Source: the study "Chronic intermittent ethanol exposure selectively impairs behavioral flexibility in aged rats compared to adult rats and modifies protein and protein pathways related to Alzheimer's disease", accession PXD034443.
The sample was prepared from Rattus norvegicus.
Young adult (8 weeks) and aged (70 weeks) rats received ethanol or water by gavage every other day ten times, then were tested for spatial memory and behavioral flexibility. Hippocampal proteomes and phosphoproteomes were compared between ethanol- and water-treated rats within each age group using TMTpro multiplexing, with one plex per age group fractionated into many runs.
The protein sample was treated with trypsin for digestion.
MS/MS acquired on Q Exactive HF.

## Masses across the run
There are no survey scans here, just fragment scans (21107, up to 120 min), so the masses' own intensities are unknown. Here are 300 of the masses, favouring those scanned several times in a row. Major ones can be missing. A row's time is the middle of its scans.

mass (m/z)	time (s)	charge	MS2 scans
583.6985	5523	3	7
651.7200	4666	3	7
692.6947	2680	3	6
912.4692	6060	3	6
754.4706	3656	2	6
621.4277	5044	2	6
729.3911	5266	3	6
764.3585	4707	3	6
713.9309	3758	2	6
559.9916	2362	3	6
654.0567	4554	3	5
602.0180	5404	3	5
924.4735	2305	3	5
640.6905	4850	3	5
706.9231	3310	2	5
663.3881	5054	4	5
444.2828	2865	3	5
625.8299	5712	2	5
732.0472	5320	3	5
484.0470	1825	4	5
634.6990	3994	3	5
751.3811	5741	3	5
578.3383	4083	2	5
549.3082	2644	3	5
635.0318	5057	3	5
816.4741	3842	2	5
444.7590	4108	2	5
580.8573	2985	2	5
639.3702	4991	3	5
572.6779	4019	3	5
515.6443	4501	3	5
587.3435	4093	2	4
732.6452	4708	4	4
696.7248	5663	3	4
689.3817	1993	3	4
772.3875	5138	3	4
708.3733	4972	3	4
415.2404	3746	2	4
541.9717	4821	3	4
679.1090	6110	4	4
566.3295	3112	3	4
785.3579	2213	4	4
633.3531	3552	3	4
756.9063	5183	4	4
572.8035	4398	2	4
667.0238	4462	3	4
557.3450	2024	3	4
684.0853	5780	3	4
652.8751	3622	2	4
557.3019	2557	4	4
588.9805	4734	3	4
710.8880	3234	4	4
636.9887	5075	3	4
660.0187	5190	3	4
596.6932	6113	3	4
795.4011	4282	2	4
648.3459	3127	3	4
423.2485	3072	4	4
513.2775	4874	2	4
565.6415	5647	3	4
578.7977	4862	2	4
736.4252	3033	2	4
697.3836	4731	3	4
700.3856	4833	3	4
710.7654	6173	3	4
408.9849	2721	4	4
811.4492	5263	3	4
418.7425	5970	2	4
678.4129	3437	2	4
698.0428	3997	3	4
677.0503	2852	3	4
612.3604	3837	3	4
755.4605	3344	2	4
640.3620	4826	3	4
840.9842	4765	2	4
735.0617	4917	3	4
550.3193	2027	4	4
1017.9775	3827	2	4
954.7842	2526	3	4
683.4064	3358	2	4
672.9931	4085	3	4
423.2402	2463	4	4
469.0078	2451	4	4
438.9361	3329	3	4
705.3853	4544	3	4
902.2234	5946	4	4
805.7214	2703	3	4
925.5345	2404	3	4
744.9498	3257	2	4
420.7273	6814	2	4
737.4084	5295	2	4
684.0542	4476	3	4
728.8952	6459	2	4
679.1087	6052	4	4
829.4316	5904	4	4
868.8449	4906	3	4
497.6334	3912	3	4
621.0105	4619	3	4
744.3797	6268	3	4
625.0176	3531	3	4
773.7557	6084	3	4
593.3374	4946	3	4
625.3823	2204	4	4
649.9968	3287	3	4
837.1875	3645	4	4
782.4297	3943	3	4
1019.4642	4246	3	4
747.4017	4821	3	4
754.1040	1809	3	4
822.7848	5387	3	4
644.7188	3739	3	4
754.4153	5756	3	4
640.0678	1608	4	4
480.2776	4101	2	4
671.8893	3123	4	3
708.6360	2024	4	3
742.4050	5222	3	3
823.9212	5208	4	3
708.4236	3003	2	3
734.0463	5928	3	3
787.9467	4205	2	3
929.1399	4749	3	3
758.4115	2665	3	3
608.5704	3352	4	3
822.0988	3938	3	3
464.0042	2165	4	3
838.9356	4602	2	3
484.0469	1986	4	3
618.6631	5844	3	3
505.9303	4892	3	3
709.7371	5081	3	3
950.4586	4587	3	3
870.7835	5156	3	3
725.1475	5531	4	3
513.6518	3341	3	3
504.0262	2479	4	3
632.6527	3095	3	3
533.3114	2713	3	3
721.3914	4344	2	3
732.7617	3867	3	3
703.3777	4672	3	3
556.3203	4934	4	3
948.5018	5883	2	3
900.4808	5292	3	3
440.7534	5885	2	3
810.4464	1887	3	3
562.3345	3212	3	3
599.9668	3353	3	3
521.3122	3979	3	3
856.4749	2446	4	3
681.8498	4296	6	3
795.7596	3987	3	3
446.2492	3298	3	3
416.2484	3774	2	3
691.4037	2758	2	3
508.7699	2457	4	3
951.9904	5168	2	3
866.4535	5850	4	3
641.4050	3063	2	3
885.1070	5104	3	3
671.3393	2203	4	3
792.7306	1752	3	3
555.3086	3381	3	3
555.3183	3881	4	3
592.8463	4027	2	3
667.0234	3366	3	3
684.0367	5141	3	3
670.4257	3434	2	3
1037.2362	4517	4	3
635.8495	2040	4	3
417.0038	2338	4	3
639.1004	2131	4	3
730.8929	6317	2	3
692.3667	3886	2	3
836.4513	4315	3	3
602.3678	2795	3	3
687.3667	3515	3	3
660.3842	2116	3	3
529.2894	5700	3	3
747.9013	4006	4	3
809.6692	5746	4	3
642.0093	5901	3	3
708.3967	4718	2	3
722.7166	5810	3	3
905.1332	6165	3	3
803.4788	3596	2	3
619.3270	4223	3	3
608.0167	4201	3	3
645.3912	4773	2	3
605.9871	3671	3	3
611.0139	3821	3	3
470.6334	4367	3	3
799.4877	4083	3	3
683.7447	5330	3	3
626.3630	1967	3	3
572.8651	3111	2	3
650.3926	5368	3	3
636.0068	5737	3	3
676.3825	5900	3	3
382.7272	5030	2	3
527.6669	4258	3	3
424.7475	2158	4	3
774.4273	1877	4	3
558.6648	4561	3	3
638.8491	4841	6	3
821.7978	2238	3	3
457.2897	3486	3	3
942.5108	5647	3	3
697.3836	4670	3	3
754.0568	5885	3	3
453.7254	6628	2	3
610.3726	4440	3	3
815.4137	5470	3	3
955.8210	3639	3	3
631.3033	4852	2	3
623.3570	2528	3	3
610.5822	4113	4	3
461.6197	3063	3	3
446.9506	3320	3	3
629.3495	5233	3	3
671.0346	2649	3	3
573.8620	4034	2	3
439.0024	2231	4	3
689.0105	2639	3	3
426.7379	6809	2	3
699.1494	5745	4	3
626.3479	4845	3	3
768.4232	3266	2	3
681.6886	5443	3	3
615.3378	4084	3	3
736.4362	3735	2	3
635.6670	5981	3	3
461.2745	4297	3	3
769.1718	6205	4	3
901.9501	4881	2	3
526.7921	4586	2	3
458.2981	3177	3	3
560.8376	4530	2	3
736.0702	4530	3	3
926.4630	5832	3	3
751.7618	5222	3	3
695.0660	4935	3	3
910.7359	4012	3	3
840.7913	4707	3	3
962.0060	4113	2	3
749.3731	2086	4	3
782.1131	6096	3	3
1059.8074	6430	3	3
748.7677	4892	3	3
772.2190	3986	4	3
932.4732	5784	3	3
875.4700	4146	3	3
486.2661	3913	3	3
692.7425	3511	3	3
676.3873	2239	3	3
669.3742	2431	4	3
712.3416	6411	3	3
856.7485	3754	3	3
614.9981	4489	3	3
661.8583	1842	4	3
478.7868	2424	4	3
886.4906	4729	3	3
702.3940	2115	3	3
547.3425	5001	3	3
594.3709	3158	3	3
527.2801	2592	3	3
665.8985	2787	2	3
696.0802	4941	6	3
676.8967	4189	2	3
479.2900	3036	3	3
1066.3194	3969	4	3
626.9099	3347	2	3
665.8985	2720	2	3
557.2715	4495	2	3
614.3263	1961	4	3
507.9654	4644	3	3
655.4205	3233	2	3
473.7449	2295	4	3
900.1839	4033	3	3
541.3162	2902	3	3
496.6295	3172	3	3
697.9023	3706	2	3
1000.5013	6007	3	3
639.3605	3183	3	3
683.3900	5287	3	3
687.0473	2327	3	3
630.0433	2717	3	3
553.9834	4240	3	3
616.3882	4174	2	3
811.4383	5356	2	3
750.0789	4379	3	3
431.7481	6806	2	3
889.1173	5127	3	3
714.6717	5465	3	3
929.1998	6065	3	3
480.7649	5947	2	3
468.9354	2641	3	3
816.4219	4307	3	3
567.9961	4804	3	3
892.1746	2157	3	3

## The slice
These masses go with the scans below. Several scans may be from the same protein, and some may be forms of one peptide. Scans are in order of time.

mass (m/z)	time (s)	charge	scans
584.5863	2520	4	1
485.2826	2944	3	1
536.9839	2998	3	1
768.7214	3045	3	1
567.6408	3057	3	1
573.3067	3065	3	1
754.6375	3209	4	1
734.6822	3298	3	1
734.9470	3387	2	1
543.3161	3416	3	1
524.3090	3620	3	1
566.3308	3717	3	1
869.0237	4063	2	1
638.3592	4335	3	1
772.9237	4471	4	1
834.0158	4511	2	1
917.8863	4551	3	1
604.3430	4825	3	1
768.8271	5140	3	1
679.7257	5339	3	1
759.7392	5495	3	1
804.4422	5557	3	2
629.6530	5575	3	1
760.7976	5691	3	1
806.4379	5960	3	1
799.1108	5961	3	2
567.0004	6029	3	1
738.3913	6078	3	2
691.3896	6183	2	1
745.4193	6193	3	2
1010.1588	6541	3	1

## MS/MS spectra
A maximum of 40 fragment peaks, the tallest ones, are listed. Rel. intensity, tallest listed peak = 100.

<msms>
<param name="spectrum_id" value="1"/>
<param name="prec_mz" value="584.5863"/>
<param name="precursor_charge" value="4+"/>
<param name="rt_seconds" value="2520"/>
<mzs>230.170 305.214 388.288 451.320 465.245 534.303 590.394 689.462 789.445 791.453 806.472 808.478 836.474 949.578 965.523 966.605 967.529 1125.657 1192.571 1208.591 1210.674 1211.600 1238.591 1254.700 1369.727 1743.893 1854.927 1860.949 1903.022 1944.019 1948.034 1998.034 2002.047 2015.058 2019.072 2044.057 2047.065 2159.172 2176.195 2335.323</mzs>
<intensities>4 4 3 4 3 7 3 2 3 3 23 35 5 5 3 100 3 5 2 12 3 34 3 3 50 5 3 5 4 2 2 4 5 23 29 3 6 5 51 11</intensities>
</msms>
Proposed peptides:
#1 (tmtpro)-C(cam)LK(tmtpro)DEDPYVRK(tmtpro) | 0.99
Peak labels: 966.605 = y5; 1369.727 = b6; 2335.323 = p; 949.578 = y5-NH3; 1125.657 = b4; 305.214 = cleaved tag; 451.320 = y1; 1210.674 = y7; 465.245 = b1; 590.394 = y2-NH3; 1254.700 = b5; 689.462 = y3-NH3

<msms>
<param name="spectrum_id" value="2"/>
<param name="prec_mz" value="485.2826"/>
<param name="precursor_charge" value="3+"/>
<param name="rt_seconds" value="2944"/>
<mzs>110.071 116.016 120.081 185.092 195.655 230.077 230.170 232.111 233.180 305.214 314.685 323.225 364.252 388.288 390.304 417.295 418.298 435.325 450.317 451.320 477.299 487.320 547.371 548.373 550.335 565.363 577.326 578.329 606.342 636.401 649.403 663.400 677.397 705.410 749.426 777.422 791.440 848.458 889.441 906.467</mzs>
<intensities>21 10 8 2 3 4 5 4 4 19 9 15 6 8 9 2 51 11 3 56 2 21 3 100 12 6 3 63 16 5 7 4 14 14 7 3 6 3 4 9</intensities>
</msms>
Proposed peptides:
#1 (tmtpro)-LC(cam)VNDPK(tmtpro) | 0.99
Peak labels: 548.373 = y2; 578.329 = b2; 451.320 = y1; 418.298 = b1; 305.214 = cleaved tag; 677.397 = b3; 550.335 = a2; 390.304 = a1; 906.467 = b5; 649.403 = a3; 791.440 = b4; 230.077 = int ND; 889.441 = b5-NH3; 663.400 = y3

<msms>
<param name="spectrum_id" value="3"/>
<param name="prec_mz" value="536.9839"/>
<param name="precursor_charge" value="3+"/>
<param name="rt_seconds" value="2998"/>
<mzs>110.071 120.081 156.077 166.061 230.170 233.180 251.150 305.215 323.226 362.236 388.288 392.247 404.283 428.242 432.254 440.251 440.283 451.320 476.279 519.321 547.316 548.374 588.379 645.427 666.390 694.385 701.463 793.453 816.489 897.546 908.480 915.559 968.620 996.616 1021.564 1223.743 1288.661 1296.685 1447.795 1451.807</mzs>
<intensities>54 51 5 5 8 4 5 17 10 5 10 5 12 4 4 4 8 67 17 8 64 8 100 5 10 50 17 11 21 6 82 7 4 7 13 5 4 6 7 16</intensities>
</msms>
Proposed peptides:
#1 (tmtpro)-GNAFVDIHK(tmtpro) | 0.99
Peak labels: 588.379 = y2; 908.480 = b6; 451.320 = y1; 547.316 = b3; 110.071 = imm H; 120.081 = imm F; 694.385 = b4; 816.489 = y4; 701.463 = y3; 476.279 = b2; 305.215 = cleaved tag; 1021.564 = b7; 793.453 = b5; 666.390 = a4; 519.321 = a3; 915.559 = y5; 897.546 = y5-H2O; 251.150 = int IH; 362.236 = b1

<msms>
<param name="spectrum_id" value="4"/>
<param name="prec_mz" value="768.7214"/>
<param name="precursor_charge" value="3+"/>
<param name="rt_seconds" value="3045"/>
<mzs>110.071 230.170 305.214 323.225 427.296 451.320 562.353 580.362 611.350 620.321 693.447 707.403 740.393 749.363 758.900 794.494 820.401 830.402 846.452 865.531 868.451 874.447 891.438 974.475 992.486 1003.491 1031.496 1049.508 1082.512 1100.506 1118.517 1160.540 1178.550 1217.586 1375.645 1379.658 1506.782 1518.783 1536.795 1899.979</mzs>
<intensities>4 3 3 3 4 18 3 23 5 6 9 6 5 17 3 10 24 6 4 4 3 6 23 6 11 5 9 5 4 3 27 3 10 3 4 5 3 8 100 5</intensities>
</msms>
Proposed peptides:
#1 (tmtpro)-DAEEAATGEC(cam)TATLEK(tmtpro) | 0.99
Peak labels: 820.401 = b5; 580.362 = y2; 891.438 = b6; 451.320 = y1; 749.363 = b4; 992.486 = b7; 794.494 = y4; 1178.550 = b9; 693.447 = y3; 1031.496 = b8-H2O; 974.475 = b7-H2O; 620.321 = b3; 1049.508 = b8; 865.531 = y5; 305.214 = cleaved tag; 562.353 = y2-H2O; 1160.540 = b9-H2O

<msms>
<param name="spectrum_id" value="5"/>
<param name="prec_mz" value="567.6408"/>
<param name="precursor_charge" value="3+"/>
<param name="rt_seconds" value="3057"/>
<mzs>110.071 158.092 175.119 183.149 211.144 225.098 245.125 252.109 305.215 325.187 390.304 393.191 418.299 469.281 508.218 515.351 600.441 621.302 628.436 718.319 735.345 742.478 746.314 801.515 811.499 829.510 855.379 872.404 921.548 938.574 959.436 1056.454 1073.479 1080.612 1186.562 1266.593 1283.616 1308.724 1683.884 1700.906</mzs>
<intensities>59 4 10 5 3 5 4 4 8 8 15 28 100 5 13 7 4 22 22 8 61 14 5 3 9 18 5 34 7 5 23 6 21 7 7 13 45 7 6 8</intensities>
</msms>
Proposed peptides:
#1 (tmtpro)-IPLNSHNLDMSR | 0.99
Peak labels: 418.299 = b1; 735.345 = y6; 110.071 = imm H; 1283.616 = y11; 872.404 = y7; 393.191 = y3; 959.436 = y8; 621.302 = y5; 628.436 = b3; 1073.479 = y9; 829.510 = b5; 390.304 = a1; 742.478 = b4; 508.218 = y4; 1266.593 = y11-NH3; 175.119 = y1; 811.499 = b5-H2O; 718.319 = y6-NH3; 1700.906 = p; 325.187 = int PLN; 305.215 = cleaved tag; 515.351 = b2; 1308.724 = b9; 1186.562 = y10; 1080.612 = b7; 1056.454 = y9-NH3; 183.149 = int PL-CO; 855.379 = y7-NH3; 225.098 = int SH; 245.125 = y2-NH3; 158.092 = y1-NH3; 600.441 = a3; 252.109 = int HN; 211.144 = int PL; 801.515 = a5

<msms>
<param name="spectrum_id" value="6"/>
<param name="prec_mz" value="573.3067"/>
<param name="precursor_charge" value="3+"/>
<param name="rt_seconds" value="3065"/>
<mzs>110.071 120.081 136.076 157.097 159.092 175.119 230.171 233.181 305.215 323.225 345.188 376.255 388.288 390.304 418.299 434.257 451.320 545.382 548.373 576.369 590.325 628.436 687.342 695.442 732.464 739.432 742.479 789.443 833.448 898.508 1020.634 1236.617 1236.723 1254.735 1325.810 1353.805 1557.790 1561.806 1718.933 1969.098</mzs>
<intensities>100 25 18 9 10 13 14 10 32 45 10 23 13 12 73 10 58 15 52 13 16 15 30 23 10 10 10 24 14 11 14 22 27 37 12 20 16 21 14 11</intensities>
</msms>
Proposed peptides:
#1 (tmtpro)-IPLNSHNLDM(ox)SR picked at isotope +1 | 0.50
Peak labels: 110.071 = imm H; 418.299 = b1; 305.215 = cleaved tag; 687.342 = y6-CH4SO; 628.436 = b3; 175.119 = y1; 390.304 = a1; 742.479 = b4; 345.188 = y3-CH4SO

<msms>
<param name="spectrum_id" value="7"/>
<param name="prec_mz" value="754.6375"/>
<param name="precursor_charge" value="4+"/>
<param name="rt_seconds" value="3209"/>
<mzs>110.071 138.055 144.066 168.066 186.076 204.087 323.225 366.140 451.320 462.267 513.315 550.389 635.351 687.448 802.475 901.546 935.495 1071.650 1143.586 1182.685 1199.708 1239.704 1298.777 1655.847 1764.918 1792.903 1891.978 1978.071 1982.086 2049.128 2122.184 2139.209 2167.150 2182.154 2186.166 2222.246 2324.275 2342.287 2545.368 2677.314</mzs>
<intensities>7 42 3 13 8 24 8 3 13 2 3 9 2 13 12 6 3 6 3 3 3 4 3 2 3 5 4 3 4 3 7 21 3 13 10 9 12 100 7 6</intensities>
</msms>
Proposed peptides:
#1 (tmtpro)-TN(HexNAc2Hex2Fuc1)SSFVQGLVDHVK(tmtpro) | 0.90
Peak labels: 2342.287 = Y1; 138.055 = ox HexNAc fragment; 204.087 = ox HexNAc; 2139.209 = Y0; 451.320 = y1; 168.066 = ox HexNAc-2H2O; 687.448 = y3; 802.475 = y4; 550.389 = y2; 186.076 = ox HexNAc-H2O; 110.071 = imm H; 2545.368 = Y2; 1071.650 = y7; 901.546 = y5; 1182.685 = y8-NH3; 1199.708 = y8; 144.066 = ox HexNAc fragment; 366.140 = ox HexHexNAc; 1298.777 = y9

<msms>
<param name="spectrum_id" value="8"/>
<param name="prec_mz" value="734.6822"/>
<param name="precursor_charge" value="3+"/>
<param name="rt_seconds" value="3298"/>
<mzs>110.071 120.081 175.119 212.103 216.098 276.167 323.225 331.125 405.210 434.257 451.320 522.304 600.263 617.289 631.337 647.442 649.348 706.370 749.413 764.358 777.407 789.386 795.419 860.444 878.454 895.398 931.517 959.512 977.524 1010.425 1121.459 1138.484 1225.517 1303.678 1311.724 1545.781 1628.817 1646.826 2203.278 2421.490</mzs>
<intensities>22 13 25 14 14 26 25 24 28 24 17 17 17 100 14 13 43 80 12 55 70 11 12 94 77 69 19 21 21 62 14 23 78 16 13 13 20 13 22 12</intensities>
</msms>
Proposed peptides:
#1 (tmtpro)-ESQGATVSQDMFPDETR | 0.99
Peak labels: 617.289 = y5; 860.444 = b6-H2O; 706.370 = b4; 1225.517 = y10; 878.454 = b6; 777.407 = b5; 895.398 = y7; 1010.425 = y8; 764.358 = y6; 649.348 = b3; 405.210 = y3; 276.167 = y2; 175.119 = y1; 331.125 = int SQD; 434.257 = b1; 1138.484 = y9; 959.512 = b7-H2O; 977.524 = b7; 600.263 = y5-NH3; 631.337 = b3-H2O; 1121.459 = y9-NH3; 216.098 = int SQ; 120.081 = imm F; 749.413 = a5

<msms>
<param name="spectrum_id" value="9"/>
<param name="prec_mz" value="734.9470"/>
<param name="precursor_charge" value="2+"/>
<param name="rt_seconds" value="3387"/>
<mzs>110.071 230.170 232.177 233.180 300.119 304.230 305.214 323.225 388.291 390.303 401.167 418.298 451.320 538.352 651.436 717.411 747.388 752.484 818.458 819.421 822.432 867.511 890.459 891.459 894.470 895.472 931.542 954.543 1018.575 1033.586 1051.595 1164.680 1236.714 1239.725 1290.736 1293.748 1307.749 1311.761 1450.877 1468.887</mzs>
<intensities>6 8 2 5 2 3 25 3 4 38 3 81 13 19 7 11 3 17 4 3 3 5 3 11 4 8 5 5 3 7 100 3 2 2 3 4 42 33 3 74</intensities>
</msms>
Proposed peptides:
#1 (tmtpro)-IPSDTLSK(tmtpro) | 0.99
Peak labels: 1051.595 = y7; 418.298 = b1; 1468.887 = p; 390.303 = a1; 305.214 = cleaved tag; 538.352 = y2; 752.484 = y4; 451.320 = y1; 717.411 = b4; 651.436 = y3; 1033.586 = y7-H2O; 867.511 = y5; 931.542 = b6; 954.543 = y6; 818.458 = b5; 1018.575 = b7; 401.167 = int PSDT; 300.119 = int PSD

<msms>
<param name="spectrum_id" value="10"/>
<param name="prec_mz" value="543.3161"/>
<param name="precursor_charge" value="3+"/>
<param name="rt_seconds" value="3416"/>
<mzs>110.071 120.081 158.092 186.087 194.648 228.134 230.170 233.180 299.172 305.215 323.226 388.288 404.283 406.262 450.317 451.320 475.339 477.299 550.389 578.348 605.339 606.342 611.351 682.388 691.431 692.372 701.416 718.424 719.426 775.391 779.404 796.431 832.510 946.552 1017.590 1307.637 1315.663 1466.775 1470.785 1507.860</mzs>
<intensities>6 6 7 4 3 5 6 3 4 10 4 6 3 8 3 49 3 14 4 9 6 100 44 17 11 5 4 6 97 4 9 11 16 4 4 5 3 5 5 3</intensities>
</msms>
Proposed peptides:
#1 (tmtpro)-TAELLNAC(cam)K(tmtpro) | 0.99
Peak labels: 606.342 = b3; 719.426 = b4; 451.320 = y1; 611.351 = y2; 682.388 = y3; 832.510 = b5; 477.299 = b2; 796.431 = y4; 691.431 = a4; 305.215 = cleaved tag; 578.348 = a3; 779.404 = y4-NH3; 406.262 = b1; 158.092 = int NA-CO; 228.134 = int LN; 701.416 = b4-H2O; 946.552 = b6; 1017.590 = b7; 299.172 = int LNA; 186.087 = int NA

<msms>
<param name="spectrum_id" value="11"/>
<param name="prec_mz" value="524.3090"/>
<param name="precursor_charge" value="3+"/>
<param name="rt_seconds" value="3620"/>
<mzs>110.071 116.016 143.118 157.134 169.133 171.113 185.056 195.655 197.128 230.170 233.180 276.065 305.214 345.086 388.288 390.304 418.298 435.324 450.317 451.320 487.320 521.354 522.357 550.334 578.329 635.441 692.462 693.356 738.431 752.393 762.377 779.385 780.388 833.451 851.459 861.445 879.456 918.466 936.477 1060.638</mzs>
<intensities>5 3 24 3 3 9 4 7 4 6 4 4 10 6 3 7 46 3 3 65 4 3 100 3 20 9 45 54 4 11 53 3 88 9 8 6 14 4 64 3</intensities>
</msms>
Proposed peptides:
#1 (tmtpro)-IC(cam)DSVGLAK(tmtpro) | 0.99
Peak labels: 522.357 = y2; 780.388 = b4; 451.320 = y1; 936.477 = b6; 693.356 = b3; 762.377 = b4-H2O; 418.298 = b1; 692.462 = y4; 143.118 = int GL-CO; 578.329 = b2; 879.456 = b5; 752.393 = a4; 305.214 = cleaved tag; 635.441 = y3; 171.113 = int GL; 851.459 = a5; 390.304 = a1; 861.445 = b5-H2O; 918.466 = b6-H2O; 276.065 = int C(cam)D; 550.334 = a2

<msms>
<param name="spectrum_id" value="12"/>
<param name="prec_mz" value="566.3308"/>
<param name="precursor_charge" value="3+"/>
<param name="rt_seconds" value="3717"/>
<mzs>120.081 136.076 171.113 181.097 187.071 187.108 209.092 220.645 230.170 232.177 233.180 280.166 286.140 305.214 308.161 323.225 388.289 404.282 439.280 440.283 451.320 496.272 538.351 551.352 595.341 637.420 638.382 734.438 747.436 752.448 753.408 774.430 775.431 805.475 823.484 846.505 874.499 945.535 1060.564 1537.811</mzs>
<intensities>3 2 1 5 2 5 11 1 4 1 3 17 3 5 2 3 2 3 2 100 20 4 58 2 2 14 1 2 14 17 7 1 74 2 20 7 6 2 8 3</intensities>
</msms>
Proposed peptides:
#1 (tmtpro)-Q(-nh3)PVYVADVSK(tmtpro) | 0.75
Peak labels: 775.431 = b4; 538.351 = y2; 451.320 = y1; 823.484 = y5; 752.448 = y4; 747.436 = a4; 637.420 = y3; 1060.564 = b7; 846.505 = a5; 874.499 = b5; 305.214 = cleaved tag; 187.108 = int VS; 496.272 = b2-NH3; 286.140 = int VAD; 595.341 = b3-NH3; 136.076 = imm Y; 945.535 = b6; 187.071 = int AD; 805.475 = y5-H2O; 734.438 = y4-H2O; 171.113 = int VA

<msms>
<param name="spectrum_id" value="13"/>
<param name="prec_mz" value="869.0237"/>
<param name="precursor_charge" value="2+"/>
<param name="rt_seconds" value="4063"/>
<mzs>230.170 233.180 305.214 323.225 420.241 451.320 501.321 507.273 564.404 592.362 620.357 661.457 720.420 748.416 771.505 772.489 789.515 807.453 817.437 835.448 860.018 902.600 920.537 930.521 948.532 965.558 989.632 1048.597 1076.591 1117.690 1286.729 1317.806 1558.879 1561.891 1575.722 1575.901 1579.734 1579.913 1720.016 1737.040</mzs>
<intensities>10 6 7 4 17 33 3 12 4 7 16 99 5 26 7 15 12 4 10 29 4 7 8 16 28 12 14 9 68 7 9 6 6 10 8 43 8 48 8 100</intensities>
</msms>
Proposed peptides:
#1 (tmtpro)-DSLQSLQPLK(tmtpro) | 0.99
Peak labels: 1737.040 = p; 661.457 = y3; 1076.591 = b7; 451.320 = y1; 835.448 = b5; 948.532 = b6; 748.416 = b4; 420.241 = b1; 620.357 = b3; 930.521 = b6-H2O; 772.489 = y4-NH3; 989.632 = y6; 789.515 = y4; 507.273 = b2; 817.437 = b5-H2O; 1048.597 = a7; 1286.729 = b9; 920.537 = a6; 305.214 = cleaved tag; 771.505 = y4-H2O; 902.600 = y5; 1117.690 = y7; 592.362 = a3; 1317.806 = y9; 720.420 = a4; 860.018 = p-H2O(2+); 564.404 = y2; 807.453 = a5

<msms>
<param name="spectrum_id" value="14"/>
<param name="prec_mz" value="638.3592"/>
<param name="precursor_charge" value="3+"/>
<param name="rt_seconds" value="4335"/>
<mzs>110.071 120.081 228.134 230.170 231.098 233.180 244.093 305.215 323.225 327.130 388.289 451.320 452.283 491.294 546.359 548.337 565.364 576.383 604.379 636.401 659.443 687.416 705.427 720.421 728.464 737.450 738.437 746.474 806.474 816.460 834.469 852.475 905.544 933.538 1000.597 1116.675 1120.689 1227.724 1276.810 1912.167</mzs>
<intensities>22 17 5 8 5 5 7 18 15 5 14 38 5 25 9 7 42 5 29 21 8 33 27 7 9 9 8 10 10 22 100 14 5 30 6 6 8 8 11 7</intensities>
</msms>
Proposed peptides:
#1 (tmtpro)-WLTEVQDTANK(tmtpro) | 0.99
Peak labels: 834.469 = b4; 565.364 = y2; 451.320 = y1; 687.416 = b3-H2O; 933.538 = b5; 604.379 = b2; 705.427 = b3; 491.294 = b1; 816.460 = b4-H2O; 636.401 = y3; 305.215 = cleaved tag; 852.475 = y5; 806.474 = a4; 737.450 = y4; 244.093 = int QD; 720.421 = y4-NH3; 548.337 = y2-NH3; 228.134 = int VQ; 576.383 = a2; 231.098 = int TE; 905.544 = a5

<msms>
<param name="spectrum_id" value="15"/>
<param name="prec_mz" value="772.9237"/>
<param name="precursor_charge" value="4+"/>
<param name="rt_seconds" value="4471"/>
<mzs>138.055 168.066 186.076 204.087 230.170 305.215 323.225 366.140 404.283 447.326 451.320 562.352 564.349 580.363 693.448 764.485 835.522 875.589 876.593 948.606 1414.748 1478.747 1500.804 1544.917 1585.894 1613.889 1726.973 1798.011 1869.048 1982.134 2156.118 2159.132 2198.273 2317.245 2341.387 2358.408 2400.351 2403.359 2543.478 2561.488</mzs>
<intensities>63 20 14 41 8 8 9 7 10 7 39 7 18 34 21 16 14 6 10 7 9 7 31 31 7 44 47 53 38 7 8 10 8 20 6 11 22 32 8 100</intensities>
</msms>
Proposed peptides:
#1 (tmtpro)-N(HexNAc2Hex2)STK(tmtpro)EEILAALEK(tmtpro) | 0.90
Peak labels: 2561.488 = Y1; 138.055 = ox HexNAc fragment; 204.087 = ox HexNAc; 451.320 = y1; 580.363 = y2; 693.448 = y3; 168.066 = ox HexNAc-2H2O; 764.485 = y4; 186.076 = ox HexNAc-H2O; 835.522 = y5; 2358.408 = Y0; 305.215 = cleaved tag; 948.606 = y6; 366.140 = ox HexHexNAc; 562.352 = y2-H2O

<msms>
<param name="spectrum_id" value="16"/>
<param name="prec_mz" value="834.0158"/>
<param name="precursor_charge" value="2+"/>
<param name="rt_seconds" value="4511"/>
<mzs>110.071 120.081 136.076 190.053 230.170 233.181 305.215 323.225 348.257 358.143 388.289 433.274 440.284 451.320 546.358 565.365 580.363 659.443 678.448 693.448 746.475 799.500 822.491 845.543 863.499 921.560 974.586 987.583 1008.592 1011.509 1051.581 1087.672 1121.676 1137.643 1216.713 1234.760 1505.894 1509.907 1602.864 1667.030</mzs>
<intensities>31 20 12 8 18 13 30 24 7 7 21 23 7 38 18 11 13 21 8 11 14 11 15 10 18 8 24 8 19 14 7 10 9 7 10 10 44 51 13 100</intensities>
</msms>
Proposed peptides:
#1 (tmtpro)-QLLSDLIEK(tmtpro) | 0.99
Peak labels: 1667.030 = p; 451.320 = y1; 305.215 = cleaved tag; 974.586 = b6; 433.274 = b1; 659.443 = b3; 1008.592 = y6; 546.358 = b2; 746.475 = b4; 580.363 = y2; 693.448 = y3; 1234.760 = y8; 1087.672 = b7; 1216.713 = b8; 1121.676 = y7; 921.560 = y5

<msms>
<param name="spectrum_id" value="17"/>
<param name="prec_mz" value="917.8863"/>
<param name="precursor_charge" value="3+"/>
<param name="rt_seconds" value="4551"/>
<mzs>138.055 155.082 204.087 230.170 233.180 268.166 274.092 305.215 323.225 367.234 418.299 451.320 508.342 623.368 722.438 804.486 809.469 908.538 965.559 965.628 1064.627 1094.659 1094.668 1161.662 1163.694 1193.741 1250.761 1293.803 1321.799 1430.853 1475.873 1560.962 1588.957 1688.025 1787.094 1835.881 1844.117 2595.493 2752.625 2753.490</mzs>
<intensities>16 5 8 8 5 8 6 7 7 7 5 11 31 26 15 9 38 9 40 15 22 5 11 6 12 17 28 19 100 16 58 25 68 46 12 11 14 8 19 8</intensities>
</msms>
Proposed peptides:
#1 (tmtpro)-IK(tmtpro)DEVGAPGIVVGVSVDGK(tmtpro) | 0.99
Peak labels: 1321.799 = b7; 1588.957 = b10; 1475.873 = b9; 1688.025 = b11; 965.559 = y7; 809.469 = y5; 508.342 = y2; 1250.761 = b6; 623.368 = y3; 1560.962 = a10; 1064.627 = y8; 1293.803 = a7; 1193.741 = b5; 1430.853 = y12; 965.628 = b3; 722.438 = y4; 1844.117 = b13; 1787.094 = b12; 1163.694 = y9; 1094.668 = b4; 451.320 = y1; 908.538 = y6; 268.166 = int PGI; 305.215 = cleaved tag; 367.234 = int PGIV; 418.299 = b1; 155.082 = int PG

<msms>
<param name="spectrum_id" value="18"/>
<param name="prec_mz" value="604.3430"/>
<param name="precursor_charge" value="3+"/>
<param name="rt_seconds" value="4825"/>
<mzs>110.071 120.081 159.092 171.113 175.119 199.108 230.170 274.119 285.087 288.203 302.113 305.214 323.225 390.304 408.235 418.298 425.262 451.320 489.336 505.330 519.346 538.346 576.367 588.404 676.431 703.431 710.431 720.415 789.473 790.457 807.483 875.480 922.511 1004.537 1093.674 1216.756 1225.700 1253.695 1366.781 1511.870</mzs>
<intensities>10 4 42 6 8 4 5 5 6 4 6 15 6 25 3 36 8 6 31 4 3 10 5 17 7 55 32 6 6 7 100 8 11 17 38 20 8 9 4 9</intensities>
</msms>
Proposed peptides:
#1 (tmtpro)-IAVDWDPTALHLR | 0.99
Peak labels: 807.483 = y7; 703.431 = b4; 159.092 = imm W; 418.298 = b1; 710.431 = y6; 489.336 = b2; 390.304 = a1; 588.404 = b3; 1004.537 = b6; 305.214 = cleaved tag; 922.511 = y8; 110.071 = imm H; 538.346 = y4; 175.119 = y1; 425.262 = y3; 790.457 = y7-NH3; 171.113 = int AV; 302.113 = int DW; 789.473 = y7-H2O; 274.119 = int DW-CO; 199.108 = int PT; 288.203 = y2; 408.235 = y3-NH3

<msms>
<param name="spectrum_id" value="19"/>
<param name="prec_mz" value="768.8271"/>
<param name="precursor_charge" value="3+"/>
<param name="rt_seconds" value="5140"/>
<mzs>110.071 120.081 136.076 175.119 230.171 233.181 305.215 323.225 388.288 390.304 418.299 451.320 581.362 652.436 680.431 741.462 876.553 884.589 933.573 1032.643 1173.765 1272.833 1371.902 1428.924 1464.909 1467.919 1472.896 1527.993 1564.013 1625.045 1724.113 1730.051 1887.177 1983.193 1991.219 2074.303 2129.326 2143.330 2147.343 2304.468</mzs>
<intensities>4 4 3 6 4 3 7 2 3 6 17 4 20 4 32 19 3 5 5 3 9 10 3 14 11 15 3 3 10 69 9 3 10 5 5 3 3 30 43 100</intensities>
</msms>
Proposed peptides:
#1 (tmtpro)-IYVPVGVVK(tmtpro)PITLAAR | 0.99
Peak labels: 2304.468 = p; 1625.045 = y13; 680.431 = b3; 581.362 = b2; 741.462 = y7; 418.299 = b1; 1428.924 = y11; 1887.177 = y15; 1272.833 = y9; 1564.013 = b9; 1173.765 = y8; 1724.113 = y14; 305.215 = cleaved tag; 390.304 = a1; 175.119 = y1; 884.589 = int PVGVVK(tmtpro); 933.573 = b6; 652.436 = a3; 136.076 = imm Y; 1527.993 = y12; 1371.902 = y10; 1032.643 = b7; 876.553 = b5

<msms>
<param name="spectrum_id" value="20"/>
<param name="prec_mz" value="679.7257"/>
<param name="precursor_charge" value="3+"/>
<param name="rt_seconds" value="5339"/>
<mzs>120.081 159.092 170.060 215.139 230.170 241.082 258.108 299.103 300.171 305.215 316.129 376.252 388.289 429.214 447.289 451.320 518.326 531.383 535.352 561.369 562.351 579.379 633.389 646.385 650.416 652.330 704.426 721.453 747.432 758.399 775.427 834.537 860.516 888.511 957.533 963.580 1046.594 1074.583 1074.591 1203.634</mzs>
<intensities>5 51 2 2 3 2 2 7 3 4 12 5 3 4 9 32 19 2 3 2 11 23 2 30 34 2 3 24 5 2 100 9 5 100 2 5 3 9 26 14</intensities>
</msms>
Proposed peptides:
#1 (tmtpro)-AAAQELWELAAQK(tmtpro) | 0.99
Peak labels: 775.427 = b5; 888.511 = b6; 159.092 = imm W; 650.416 = y3; 451.320 = y1; 646.385 = b4; 1074.591 = b7; 721.453 = y4; 579.379 = y2; 518.326 = b3; 1203.634 = b8; 316.129 = int WE; 562.351 = y2-NH3; 447.289 = b2; 834.537 = y5; 376.252 = b1; 963.580 = y6; 747.432 = a5; 860.516 = a6; 305.215 = cleaved tag; 429.214 = int ELW; 300.171 = int LW; 1046.594 = a7; 704.426 = y4-NH3; 561.369 = y2-H2O; 758.399 = b5-NH3; 258.108 = int QE; 633.389 = y3-NH3

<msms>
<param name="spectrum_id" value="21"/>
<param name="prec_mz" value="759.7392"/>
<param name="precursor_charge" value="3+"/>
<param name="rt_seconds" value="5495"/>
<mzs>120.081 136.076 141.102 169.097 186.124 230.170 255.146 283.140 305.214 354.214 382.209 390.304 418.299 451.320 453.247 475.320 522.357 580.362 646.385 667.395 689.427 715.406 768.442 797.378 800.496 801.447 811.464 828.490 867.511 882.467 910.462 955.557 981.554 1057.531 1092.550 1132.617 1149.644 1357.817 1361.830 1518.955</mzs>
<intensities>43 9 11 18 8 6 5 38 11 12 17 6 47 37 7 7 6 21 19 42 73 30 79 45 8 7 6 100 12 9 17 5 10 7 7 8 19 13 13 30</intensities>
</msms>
Proposed peptides:
#1 (tmtpro)-LGGNC(triox)IFAPANVTSEK(tmtpro) | 0.90
Peak labels: 768.442 = y4; 418.299 = b1; 797.378 = b5; 120.081 = imm F; 667.395 = y3; 283.140 = int PAN; 451.320 = y1; 580.362 = y2; 646.385 = b4; 1149.644 = y8; 169.097 = int AP; 382.209 = int PANV; 910.462 = b6; 867.511 = y5; 305.214 = cleaved tag; 141.102 = int AP-CO; 981.554 = y6; 882.467 = a6; 1132.617 = y8-NH3; 1057.531 = b7; 475.320 = b2; 390.304 = a1

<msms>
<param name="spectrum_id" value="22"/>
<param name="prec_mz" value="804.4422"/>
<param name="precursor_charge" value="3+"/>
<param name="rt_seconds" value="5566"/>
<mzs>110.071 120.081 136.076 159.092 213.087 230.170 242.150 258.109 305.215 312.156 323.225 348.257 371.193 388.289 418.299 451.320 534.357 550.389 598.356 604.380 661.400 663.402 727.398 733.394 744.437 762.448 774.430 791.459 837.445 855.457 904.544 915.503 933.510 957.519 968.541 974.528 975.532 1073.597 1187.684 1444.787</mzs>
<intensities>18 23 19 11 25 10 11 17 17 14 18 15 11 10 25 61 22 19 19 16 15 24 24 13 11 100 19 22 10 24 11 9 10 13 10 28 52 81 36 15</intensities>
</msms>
Proposed peptides:
#1 (tmtpro)-LWGTPDVIQEIQEM(ox)K(tmtpro) | 0.99
Peak labels: 762.448 = b4; 1073.597 = b7; 451.320 = y1; 974.528 = b6; 418.299 = b1; 213.087 = int PD; 727.398 = y3; 855.457 = y4; 663.402 = y3-CH4SO; 791.459 = y4-CH4SO; 534.357 = y2-CH4SO; 598.356 = y2; 305.215 = cleaved tag; 258.109 = int QE; 604.380 = b2; 661.400 = b3; 312.156 = int PDV; 744.437 = b4-H2O; 904.544 = y5-CH4SO; 159.092 = imm W; 242.150 = int IQ; 371.193 = int IQE; 837.445 = y4-H2O; 968.541 = y5

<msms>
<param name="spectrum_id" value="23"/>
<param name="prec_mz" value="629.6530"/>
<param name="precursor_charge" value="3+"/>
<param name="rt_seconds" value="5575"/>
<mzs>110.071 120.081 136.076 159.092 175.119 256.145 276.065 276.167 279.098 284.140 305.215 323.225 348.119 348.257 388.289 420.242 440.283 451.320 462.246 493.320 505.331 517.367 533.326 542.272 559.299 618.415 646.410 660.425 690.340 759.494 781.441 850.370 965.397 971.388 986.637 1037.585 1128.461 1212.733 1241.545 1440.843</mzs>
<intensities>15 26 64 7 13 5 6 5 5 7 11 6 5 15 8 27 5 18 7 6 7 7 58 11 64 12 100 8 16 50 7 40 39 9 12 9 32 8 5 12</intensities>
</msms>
Proposed peptides:
#1 (tmtpro)-DLLLYDC(cam)MPWTR | 0.99
Peak labels: 646.410 = b3; 559.299 = y4; 136.076 = imm Y; 533.326 = b2; 759.494 = b4; 850.370 = y6; 965.397 = y7; 1128.461 = y8; 420.242 = b1; 690.340 = y5; 175.119 = y1; 618.415 = a3; 542.272 = y4-NH3; 305.215 = cleaved tag; 1037.585 = b6; 505.331 = a2; 159.092 = imm W; 284.140 = int PW; 462.246 = y3; 276.065 = int DC(cam); 256.145 = int PW-CO; 1241.545 = y9; 276.167 = y2; 279.098 = int YD

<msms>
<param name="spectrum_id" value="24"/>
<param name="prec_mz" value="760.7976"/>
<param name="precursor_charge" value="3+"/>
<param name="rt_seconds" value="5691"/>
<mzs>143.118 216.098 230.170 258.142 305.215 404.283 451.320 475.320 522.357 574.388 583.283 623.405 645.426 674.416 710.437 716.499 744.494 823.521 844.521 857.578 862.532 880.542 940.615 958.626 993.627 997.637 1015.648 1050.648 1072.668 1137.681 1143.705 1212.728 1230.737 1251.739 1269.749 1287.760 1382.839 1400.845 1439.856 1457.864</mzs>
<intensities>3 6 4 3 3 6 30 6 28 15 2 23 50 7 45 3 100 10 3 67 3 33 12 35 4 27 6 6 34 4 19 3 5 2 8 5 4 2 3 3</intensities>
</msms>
Proposed peptides:
#1 (tmtpro)-GLVAVITGGASGLGLSTAK(tmtpro) | 0.99
Peak labels: 744.494 = b5; 857.578 = b6; 645.426 = b4; 710.437 = y4; 958.626 = b7; 1072.668 = b9; 880.542 = y6; 451.320 = y1; 522.357 = y2; 997.637 = b8-H2O; 623.405 = y3; 1143.705 = b10; 574.388 = b3; 940.615 = b7-H2O; 823.521 = y5; 1269.749 = b12-H2O; 1050.648 = y8; 1015.648 = b8; 216.098 = int TGG; 475.320 = b2; 1287.760 = b12; 1230.737 = b11; 1382.839 = b13-H2O; 1137.681 = y9; 993.627 = y7; 1212.728 = b11-H2O; 305.215 = cleaved tag; 1439.856 = b14-H2O; 1457.864 = b14; 716.499 = a5; 862.532 = y6-H2O; 1400.845 = b13

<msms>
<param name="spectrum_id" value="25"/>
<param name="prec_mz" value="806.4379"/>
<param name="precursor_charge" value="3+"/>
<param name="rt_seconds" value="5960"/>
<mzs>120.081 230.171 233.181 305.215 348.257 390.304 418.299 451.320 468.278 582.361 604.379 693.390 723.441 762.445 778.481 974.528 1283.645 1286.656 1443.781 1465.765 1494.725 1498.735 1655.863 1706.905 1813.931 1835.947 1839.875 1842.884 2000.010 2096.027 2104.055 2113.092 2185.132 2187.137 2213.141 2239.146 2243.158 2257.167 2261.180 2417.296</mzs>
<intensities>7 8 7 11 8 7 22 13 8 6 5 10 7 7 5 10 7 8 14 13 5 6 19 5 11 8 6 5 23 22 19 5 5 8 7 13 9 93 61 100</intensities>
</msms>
Proposed peptides: no confident match

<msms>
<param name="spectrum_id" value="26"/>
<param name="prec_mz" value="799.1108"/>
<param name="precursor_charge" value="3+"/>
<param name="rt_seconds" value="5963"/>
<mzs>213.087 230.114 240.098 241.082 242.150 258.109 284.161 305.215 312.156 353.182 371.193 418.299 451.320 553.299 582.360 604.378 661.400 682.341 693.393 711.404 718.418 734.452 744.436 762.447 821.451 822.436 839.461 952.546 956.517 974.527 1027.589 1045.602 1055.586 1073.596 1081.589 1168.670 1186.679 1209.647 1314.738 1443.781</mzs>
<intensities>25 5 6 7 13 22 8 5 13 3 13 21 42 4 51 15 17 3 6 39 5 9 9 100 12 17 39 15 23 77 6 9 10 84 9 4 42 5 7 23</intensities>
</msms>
Compared with scan 22, the neutral mass is about 15.99 Da lighter. Recurring here: that scan's b1, b2, b3, b4, b6, b7 and y1. Moved by the same mass: scan 22's y2 to 582.360, y3 to 711.404, y4 to 839.461, y5 to 952.546.
Proposed peptides:
#1 (tmtpro)-LWGTPDVIQEIQEMK(tmtpro) | 0.99
Peak labels: 762.447 = b4; 1073.596 = b7; 974.527 = b6; 582.360 = y2; 1186.679 = b8; 451.320 = y1; 839.461 = y4; 711.404 = y3; 213.087 = int PD; 956.517 = b6-H2O; 1443.781 = b10; 258.109 = int QE; 418.299 = b1; 822.436 = y4-NH3; 661.400 = b3; 952.546 = y5; 604.378 = b2; 312.156 = int PDV; 371.193 = int IQE; 242.150 = int IQ; 821.451 = y4-H2O; 1055.586 = b7-H2O; 734.452 = a4; 1045.602 = a7; 744.436 = b4-H2O; 1081.589 = y6; 1314.738 = b9; 693.393 = y3-H2O; 240.098 = int QE-H2O; 305.215 = cleaved tag; 230.114 = int QE-CO; 1209.647 = y7; 1168.670 = b8-H2O; 553.299 = int PDVIQ; 682.341 = int PDVIQE; 353.182 = int IQE-H2O

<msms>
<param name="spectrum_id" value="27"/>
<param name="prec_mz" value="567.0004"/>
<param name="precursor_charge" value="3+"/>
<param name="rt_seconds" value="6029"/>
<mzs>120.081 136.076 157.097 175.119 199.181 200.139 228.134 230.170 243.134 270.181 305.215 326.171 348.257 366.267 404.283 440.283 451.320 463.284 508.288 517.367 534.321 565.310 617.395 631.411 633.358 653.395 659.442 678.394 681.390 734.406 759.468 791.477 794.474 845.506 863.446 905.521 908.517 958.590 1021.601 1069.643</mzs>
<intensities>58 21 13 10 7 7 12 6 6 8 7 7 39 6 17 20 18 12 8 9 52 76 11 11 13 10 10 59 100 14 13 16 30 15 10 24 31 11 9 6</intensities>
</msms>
Proposed peptides:
#1 (tmtpro)-SAAFLNLIGFVSR | 0.99
Peak labels: 681.390 = b4; 565.310 = y5; 678.394 = y6; 120.081 = imm F; 534.321 = b3; 908.517 = b6; 794.474 = b5; 905.521 = y8; 791.477 = y7; 228.134 = int LN; 463.284 = b2; 653.395 = a4; 175.119 = y1; 1021.601 = b7; 508.288 = y4; 200.139 = int LN-CO; 305.215 = cleaved tag

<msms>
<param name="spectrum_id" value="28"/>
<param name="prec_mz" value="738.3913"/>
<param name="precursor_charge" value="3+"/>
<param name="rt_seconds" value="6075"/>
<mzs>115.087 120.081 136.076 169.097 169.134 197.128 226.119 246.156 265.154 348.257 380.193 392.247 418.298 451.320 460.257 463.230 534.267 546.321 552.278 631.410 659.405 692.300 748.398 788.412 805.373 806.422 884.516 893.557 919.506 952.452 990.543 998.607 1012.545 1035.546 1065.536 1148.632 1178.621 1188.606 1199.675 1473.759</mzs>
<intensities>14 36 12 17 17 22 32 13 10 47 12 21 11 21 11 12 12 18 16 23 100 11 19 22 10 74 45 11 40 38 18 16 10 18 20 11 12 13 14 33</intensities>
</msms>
Proposed peptides:
#1 (tmtpro)-LM(ox)GDLGQLIFLEW(ox)DAR | 0.40
Peak labels: 952.452 = y7; 120.081 = imm F; 1065.536 = y8; 1035.546 = b7; 246.156 = y2; 1178.621 = y9; 418.298 = b1; 1148.632 = b8; 692.300 = y5

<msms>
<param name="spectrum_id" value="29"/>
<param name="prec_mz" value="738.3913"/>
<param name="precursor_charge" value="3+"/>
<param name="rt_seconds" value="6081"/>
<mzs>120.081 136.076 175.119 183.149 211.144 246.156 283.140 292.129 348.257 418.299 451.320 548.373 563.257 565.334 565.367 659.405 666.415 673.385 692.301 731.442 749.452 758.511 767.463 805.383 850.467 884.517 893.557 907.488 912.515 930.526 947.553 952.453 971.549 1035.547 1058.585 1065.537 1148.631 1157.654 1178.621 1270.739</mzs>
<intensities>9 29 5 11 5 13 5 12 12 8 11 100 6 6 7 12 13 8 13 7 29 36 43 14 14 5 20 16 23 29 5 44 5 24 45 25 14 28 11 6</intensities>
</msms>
Proposed peptides:
#1 (tmtpro)-LM(ox)GDLGQLIFLEW(ox)DAR | 0.75
Peak labels: 952.453 = y7; 1065.537 = y8; 1035.547 = b7; 907.488 = b6; 850.467 = b5; 805.383 = y6; 1148.631 = b8; 246.156 = y2; 692.301 = y5; 1178.621 = y9; 120.081 = imm F; 673.385 = b4-CH4SO; 418.299 = b1; 563.257 = y4; 565.334 = b2; 971.549 = b7-CH4SO; 175.119 = y1

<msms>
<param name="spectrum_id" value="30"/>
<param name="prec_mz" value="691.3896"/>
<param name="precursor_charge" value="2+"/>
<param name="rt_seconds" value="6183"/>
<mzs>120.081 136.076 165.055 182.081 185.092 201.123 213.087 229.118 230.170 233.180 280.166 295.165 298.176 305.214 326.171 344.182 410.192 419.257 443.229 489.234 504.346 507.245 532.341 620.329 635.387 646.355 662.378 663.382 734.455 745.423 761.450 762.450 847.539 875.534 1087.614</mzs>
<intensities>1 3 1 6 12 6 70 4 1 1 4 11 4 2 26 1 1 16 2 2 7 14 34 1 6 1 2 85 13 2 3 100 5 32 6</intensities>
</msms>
Proposed peptides:
#1 (tmtpro)-NIMVIPDLY | 0.99
Peak labels: 762.450 = b4; 663.382 = b3; 213.087 = int PD; 532.341 = b2; 875.534 = b5; 326.171 = int IPD; 419.257 = b1; 507.245 = y4; 734.455 = a4; 185.092 = int PD-CO; 295.165 = y2; 504.346 = a2; 182.081 = y1; 635.387 = a3; 1087.614 = b7; 201.123 = int DL-CO; 847.539 = a5; 229.118 = int DL; 136.076 = imm Y; 489.234 = y4-H2O; 745.423 = b4-NH3; 305.214 = cleaved tag; 410.192 = y3; 646.355 = b3-NH3; 620.329 = y5

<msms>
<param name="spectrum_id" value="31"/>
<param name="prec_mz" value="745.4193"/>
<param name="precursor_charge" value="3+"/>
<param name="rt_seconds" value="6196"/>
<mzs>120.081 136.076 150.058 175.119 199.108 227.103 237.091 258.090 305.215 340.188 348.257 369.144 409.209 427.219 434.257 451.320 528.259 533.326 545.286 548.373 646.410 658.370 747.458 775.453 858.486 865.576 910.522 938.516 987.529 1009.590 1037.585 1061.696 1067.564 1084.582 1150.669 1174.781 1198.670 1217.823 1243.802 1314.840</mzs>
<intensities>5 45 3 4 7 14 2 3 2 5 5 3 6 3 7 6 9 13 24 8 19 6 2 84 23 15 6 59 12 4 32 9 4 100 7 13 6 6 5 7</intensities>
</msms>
Proposed peptides:
#1 (tmtpro)-EVLEYVIPELSIPC(cam)LR | 0.99
Peak labels: 1084.582 = y9; 775.453 = b4; 938.516 = b5; 136.076 = imm Y; 1037.585 = b6; 545.286 = y4; 858.486 = y7; 646.410 = b3; 227.103 = int PE; 533.326 = b2; 987.529 = y8; 528.259 = y4-NH3; 1150.669 = b7; 199.108 = int PE-CO; 434.257 = b1; 910.522 = a5; 658.370 = y5; 340.188 = int IPE; 175.119 = y1; 1009.590 = a6; 1067.564 = y9-NH3; 427.219 = int PELS; 258.090 = int PC(cam); 305.215 = cleaved tag; 747.458 = a4

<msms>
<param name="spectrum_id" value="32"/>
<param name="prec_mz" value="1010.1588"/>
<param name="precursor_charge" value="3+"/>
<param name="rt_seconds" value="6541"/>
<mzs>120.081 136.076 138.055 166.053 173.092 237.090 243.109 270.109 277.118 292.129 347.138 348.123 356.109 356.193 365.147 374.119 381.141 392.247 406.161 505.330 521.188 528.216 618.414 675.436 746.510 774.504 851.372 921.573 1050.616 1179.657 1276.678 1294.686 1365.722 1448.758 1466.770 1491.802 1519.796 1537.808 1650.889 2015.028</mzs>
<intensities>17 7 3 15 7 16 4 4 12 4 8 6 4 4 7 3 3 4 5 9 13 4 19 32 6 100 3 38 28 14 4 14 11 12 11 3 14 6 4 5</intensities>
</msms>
Proposed peptides:
#1 (tmtpro)-SLLGVFEEDATAISNYMNQLYQAM(ox) | 0.99
Peak labels: 774.504 = b5; 921.573 = b6; 675.436 = b4; 1050.616 = b7; 618.414 = b3; 120.081 = imm F; 237.090 = y2; 166.053 = y1; 1294.686 = b9; 1519.796 = b12-H2O; 1179.657 = b8; 521.188 = int FEED; 1448.758 = b11-H2O; 277.118 = int FE; 1365.722 = b10; 1466.770 = b11; 505.330 = b2; 347.138 = y3-H2O; 365.147 = y3; 173.092 = y2-CH4SO; 136.076 = imm Y; 746.510 = a5; 348.123 = y3-NH3; 1537.808 = b12; 2015.028 = b16; 406.161 = int FEE; 392.247 = b1; 243.109 = int NQ; 292.129 = int YQ; 356.109 = int EED-H2O; 528.216 = y4; 356.193 = int NQL; 1650.889 = b13; 1276.678 = b9-H2O; 374.119 = int EED

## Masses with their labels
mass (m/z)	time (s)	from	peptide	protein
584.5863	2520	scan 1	(tmtpro)-C(cam)LK(tmtpro)DEDPYVRK(tmtpro)	Ap2b1 (or a close relative)
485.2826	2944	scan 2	(tmtpro)-LC(cam)VNDPK(tmtpro)	Plxna1
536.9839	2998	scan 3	(tmtpro)-GNAFVDIHK(tmtpro)	Kng1
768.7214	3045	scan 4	(tmtpro)-DAEEAATGEC(cam)TATLEK(tmtpro)	Kng1
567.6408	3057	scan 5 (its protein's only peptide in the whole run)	(tmtpro)-IPLNSHNLDMSR	Ermn (rests on one peptide)
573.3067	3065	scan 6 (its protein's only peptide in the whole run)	(tmtpro)-IPLNSHNLDM(ox)SR picked at isotope +1 (uncertain)	Ermn, if the peptide is right (rests on one peptide)
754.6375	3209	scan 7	(tmtpro)-TN(HexNAc2Hex2Fuc1)SSFVQGLVDHVK(tmtpro)	Psap
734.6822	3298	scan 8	(tmtpro)-ESQGATVSQDMFPDETR	Cacna1c
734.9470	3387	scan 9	(tmtpro)-IPSDTLSK(tmtpro)	Plxna1
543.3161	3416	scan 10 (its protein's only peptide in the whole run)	(tmtpro)-TAELLNAC(cam)K(tmtpro)	Dars2 (rests on one peptide)
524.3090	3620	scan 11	(tmtpro)-IC(cam)DSVGLAK(tmtpro)	Appl1
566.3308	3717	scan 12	(tmtpro)-Q(-nh3)PVYVADVSK(tmtpro) (uncertain)	Ndufa9, if the peptide is right
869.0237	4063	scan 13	(tmtpro)-DSLQSLQPLK(tmtpro)	Sipa1l3
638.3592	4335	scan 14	(tmtpro)-WLTEVQDTANK(tmtpro)	Cacna1c
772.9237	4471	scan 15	(tmtpro)-N(HexNAc2Hex2)STK(tmtpro)EEILAALEK(tmtpro)	Psap
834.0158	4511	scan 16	(tmtpro)-QLLSDLIEK(tmtpro)	Plxna1
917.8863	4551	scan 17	(tmtpro)-IK(tmtpro)DEVGAPGIVVGVSVDGK(tmtpro)	Lactb
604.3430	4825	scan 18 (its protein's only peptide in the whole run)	(tmtpro)-IAVDWDPTALHLR	Usp32 (rests on one peptide)
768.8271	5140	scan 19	(tmtpro)-IYVPVGVVK(tmtpro)PITLAAR	Plxna1
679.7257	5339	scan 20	(tmtpro)-AAAQELWELAAQK(tmtpro)	Blvra
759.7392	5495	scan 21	(tmtpro)-LGGNC(triox)IFAPANVTSEK(tmtpro)	Hsd17b10
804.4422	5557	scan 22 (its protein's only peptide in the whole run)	(tmtpro)-LWGTPDVIQEIQEM(ox)K(tmtpro)	Slc2a3 (rests on one peptide)
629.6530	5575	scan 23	(tmtpro)-DLLLYDC(cam)MPWTR	Sntb2
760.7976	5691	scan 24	(tmtpro)-GLVAVITGGASGLGLSTAK(tmtpro)	Hsd17b10
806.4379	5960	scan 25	not assigned	-
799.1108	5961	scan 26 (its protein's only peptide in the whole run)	(tmtpro)-LWGTPDVIQEIQEMK(tmtpro)	Slc2a3 (rests on one peptide)
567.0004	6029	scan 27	(tmtpro)-SAAFLNLIGFVSR	Blvra
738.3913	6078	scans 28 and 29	(tmtpro)-LM(ox)GDLGQLIFLEW(ox)DAR (uncertain)	Ndufa9, if the peptide is right
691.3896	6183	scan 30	(tmtpro)-NIMVIPDLY	Glud1
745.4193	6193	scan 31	(tmtpro)-EVLEYVIPELSIPC(cam)LR	a variant or close relative of Sipa1l3
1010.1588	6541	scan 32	(tmtpro)-SLLGVFEEDATAISNYMNQLYQAM(ox)	Appl1

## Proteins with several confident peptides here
- Scans 2, 9, 16 and 19: 4 peptides of Plexin-A1 (Plxna1, A0A8I6AGW9). These scans cover residues 330-337, 384-390, 814-829 and 1509-1517 of its 1995 residues.
- Scans 3 and 4: 2 peptides of Kininogen-1 (Kng1, P08934). These scans cover residues 98-113 and 231-239 of its 639 residues.
- Scans 7 and 15: 2 peptides of Prosaposin (Psap, P10960). These scans cover residues 213-226 and 456-468 of its 554 residues.
- Scans 8 and 14: 2 peptides of Voltage-dependent L-type calcium channel subunit alpha-1C (Cacna1c, P22002). These scans cover residues 581-591 and 1849-1865 of its 2169 residues.
- Scans 11 and 32: 2 peptides of Adaptor protein, phosphotyrosine interacting with PH domain and leucine zipper 1 (Appl1, A0ABK0M7T7). These scans cover residues 21-44 and 627-635 of its 720 residues.
- Scans 13 and 31: 2 peptides of Signal-induced proliferation-associated 1 like 3 (Sipa1l3, F1LYG2) or of its close relatives.
- Scans 20 and 27: 2 peptides of Biliverdin reductase A (Blvra, P46844). These scans cover residues 32-44 and 104-116 of its 295 residues.
- Scans 21 and 24: 2 peptides of 3-hydroxyacyl-CoA dehydrogenase type-2 (Hsd17b10, O70351). These scans cover residues 10-28 and 54-69 of its 261 residues.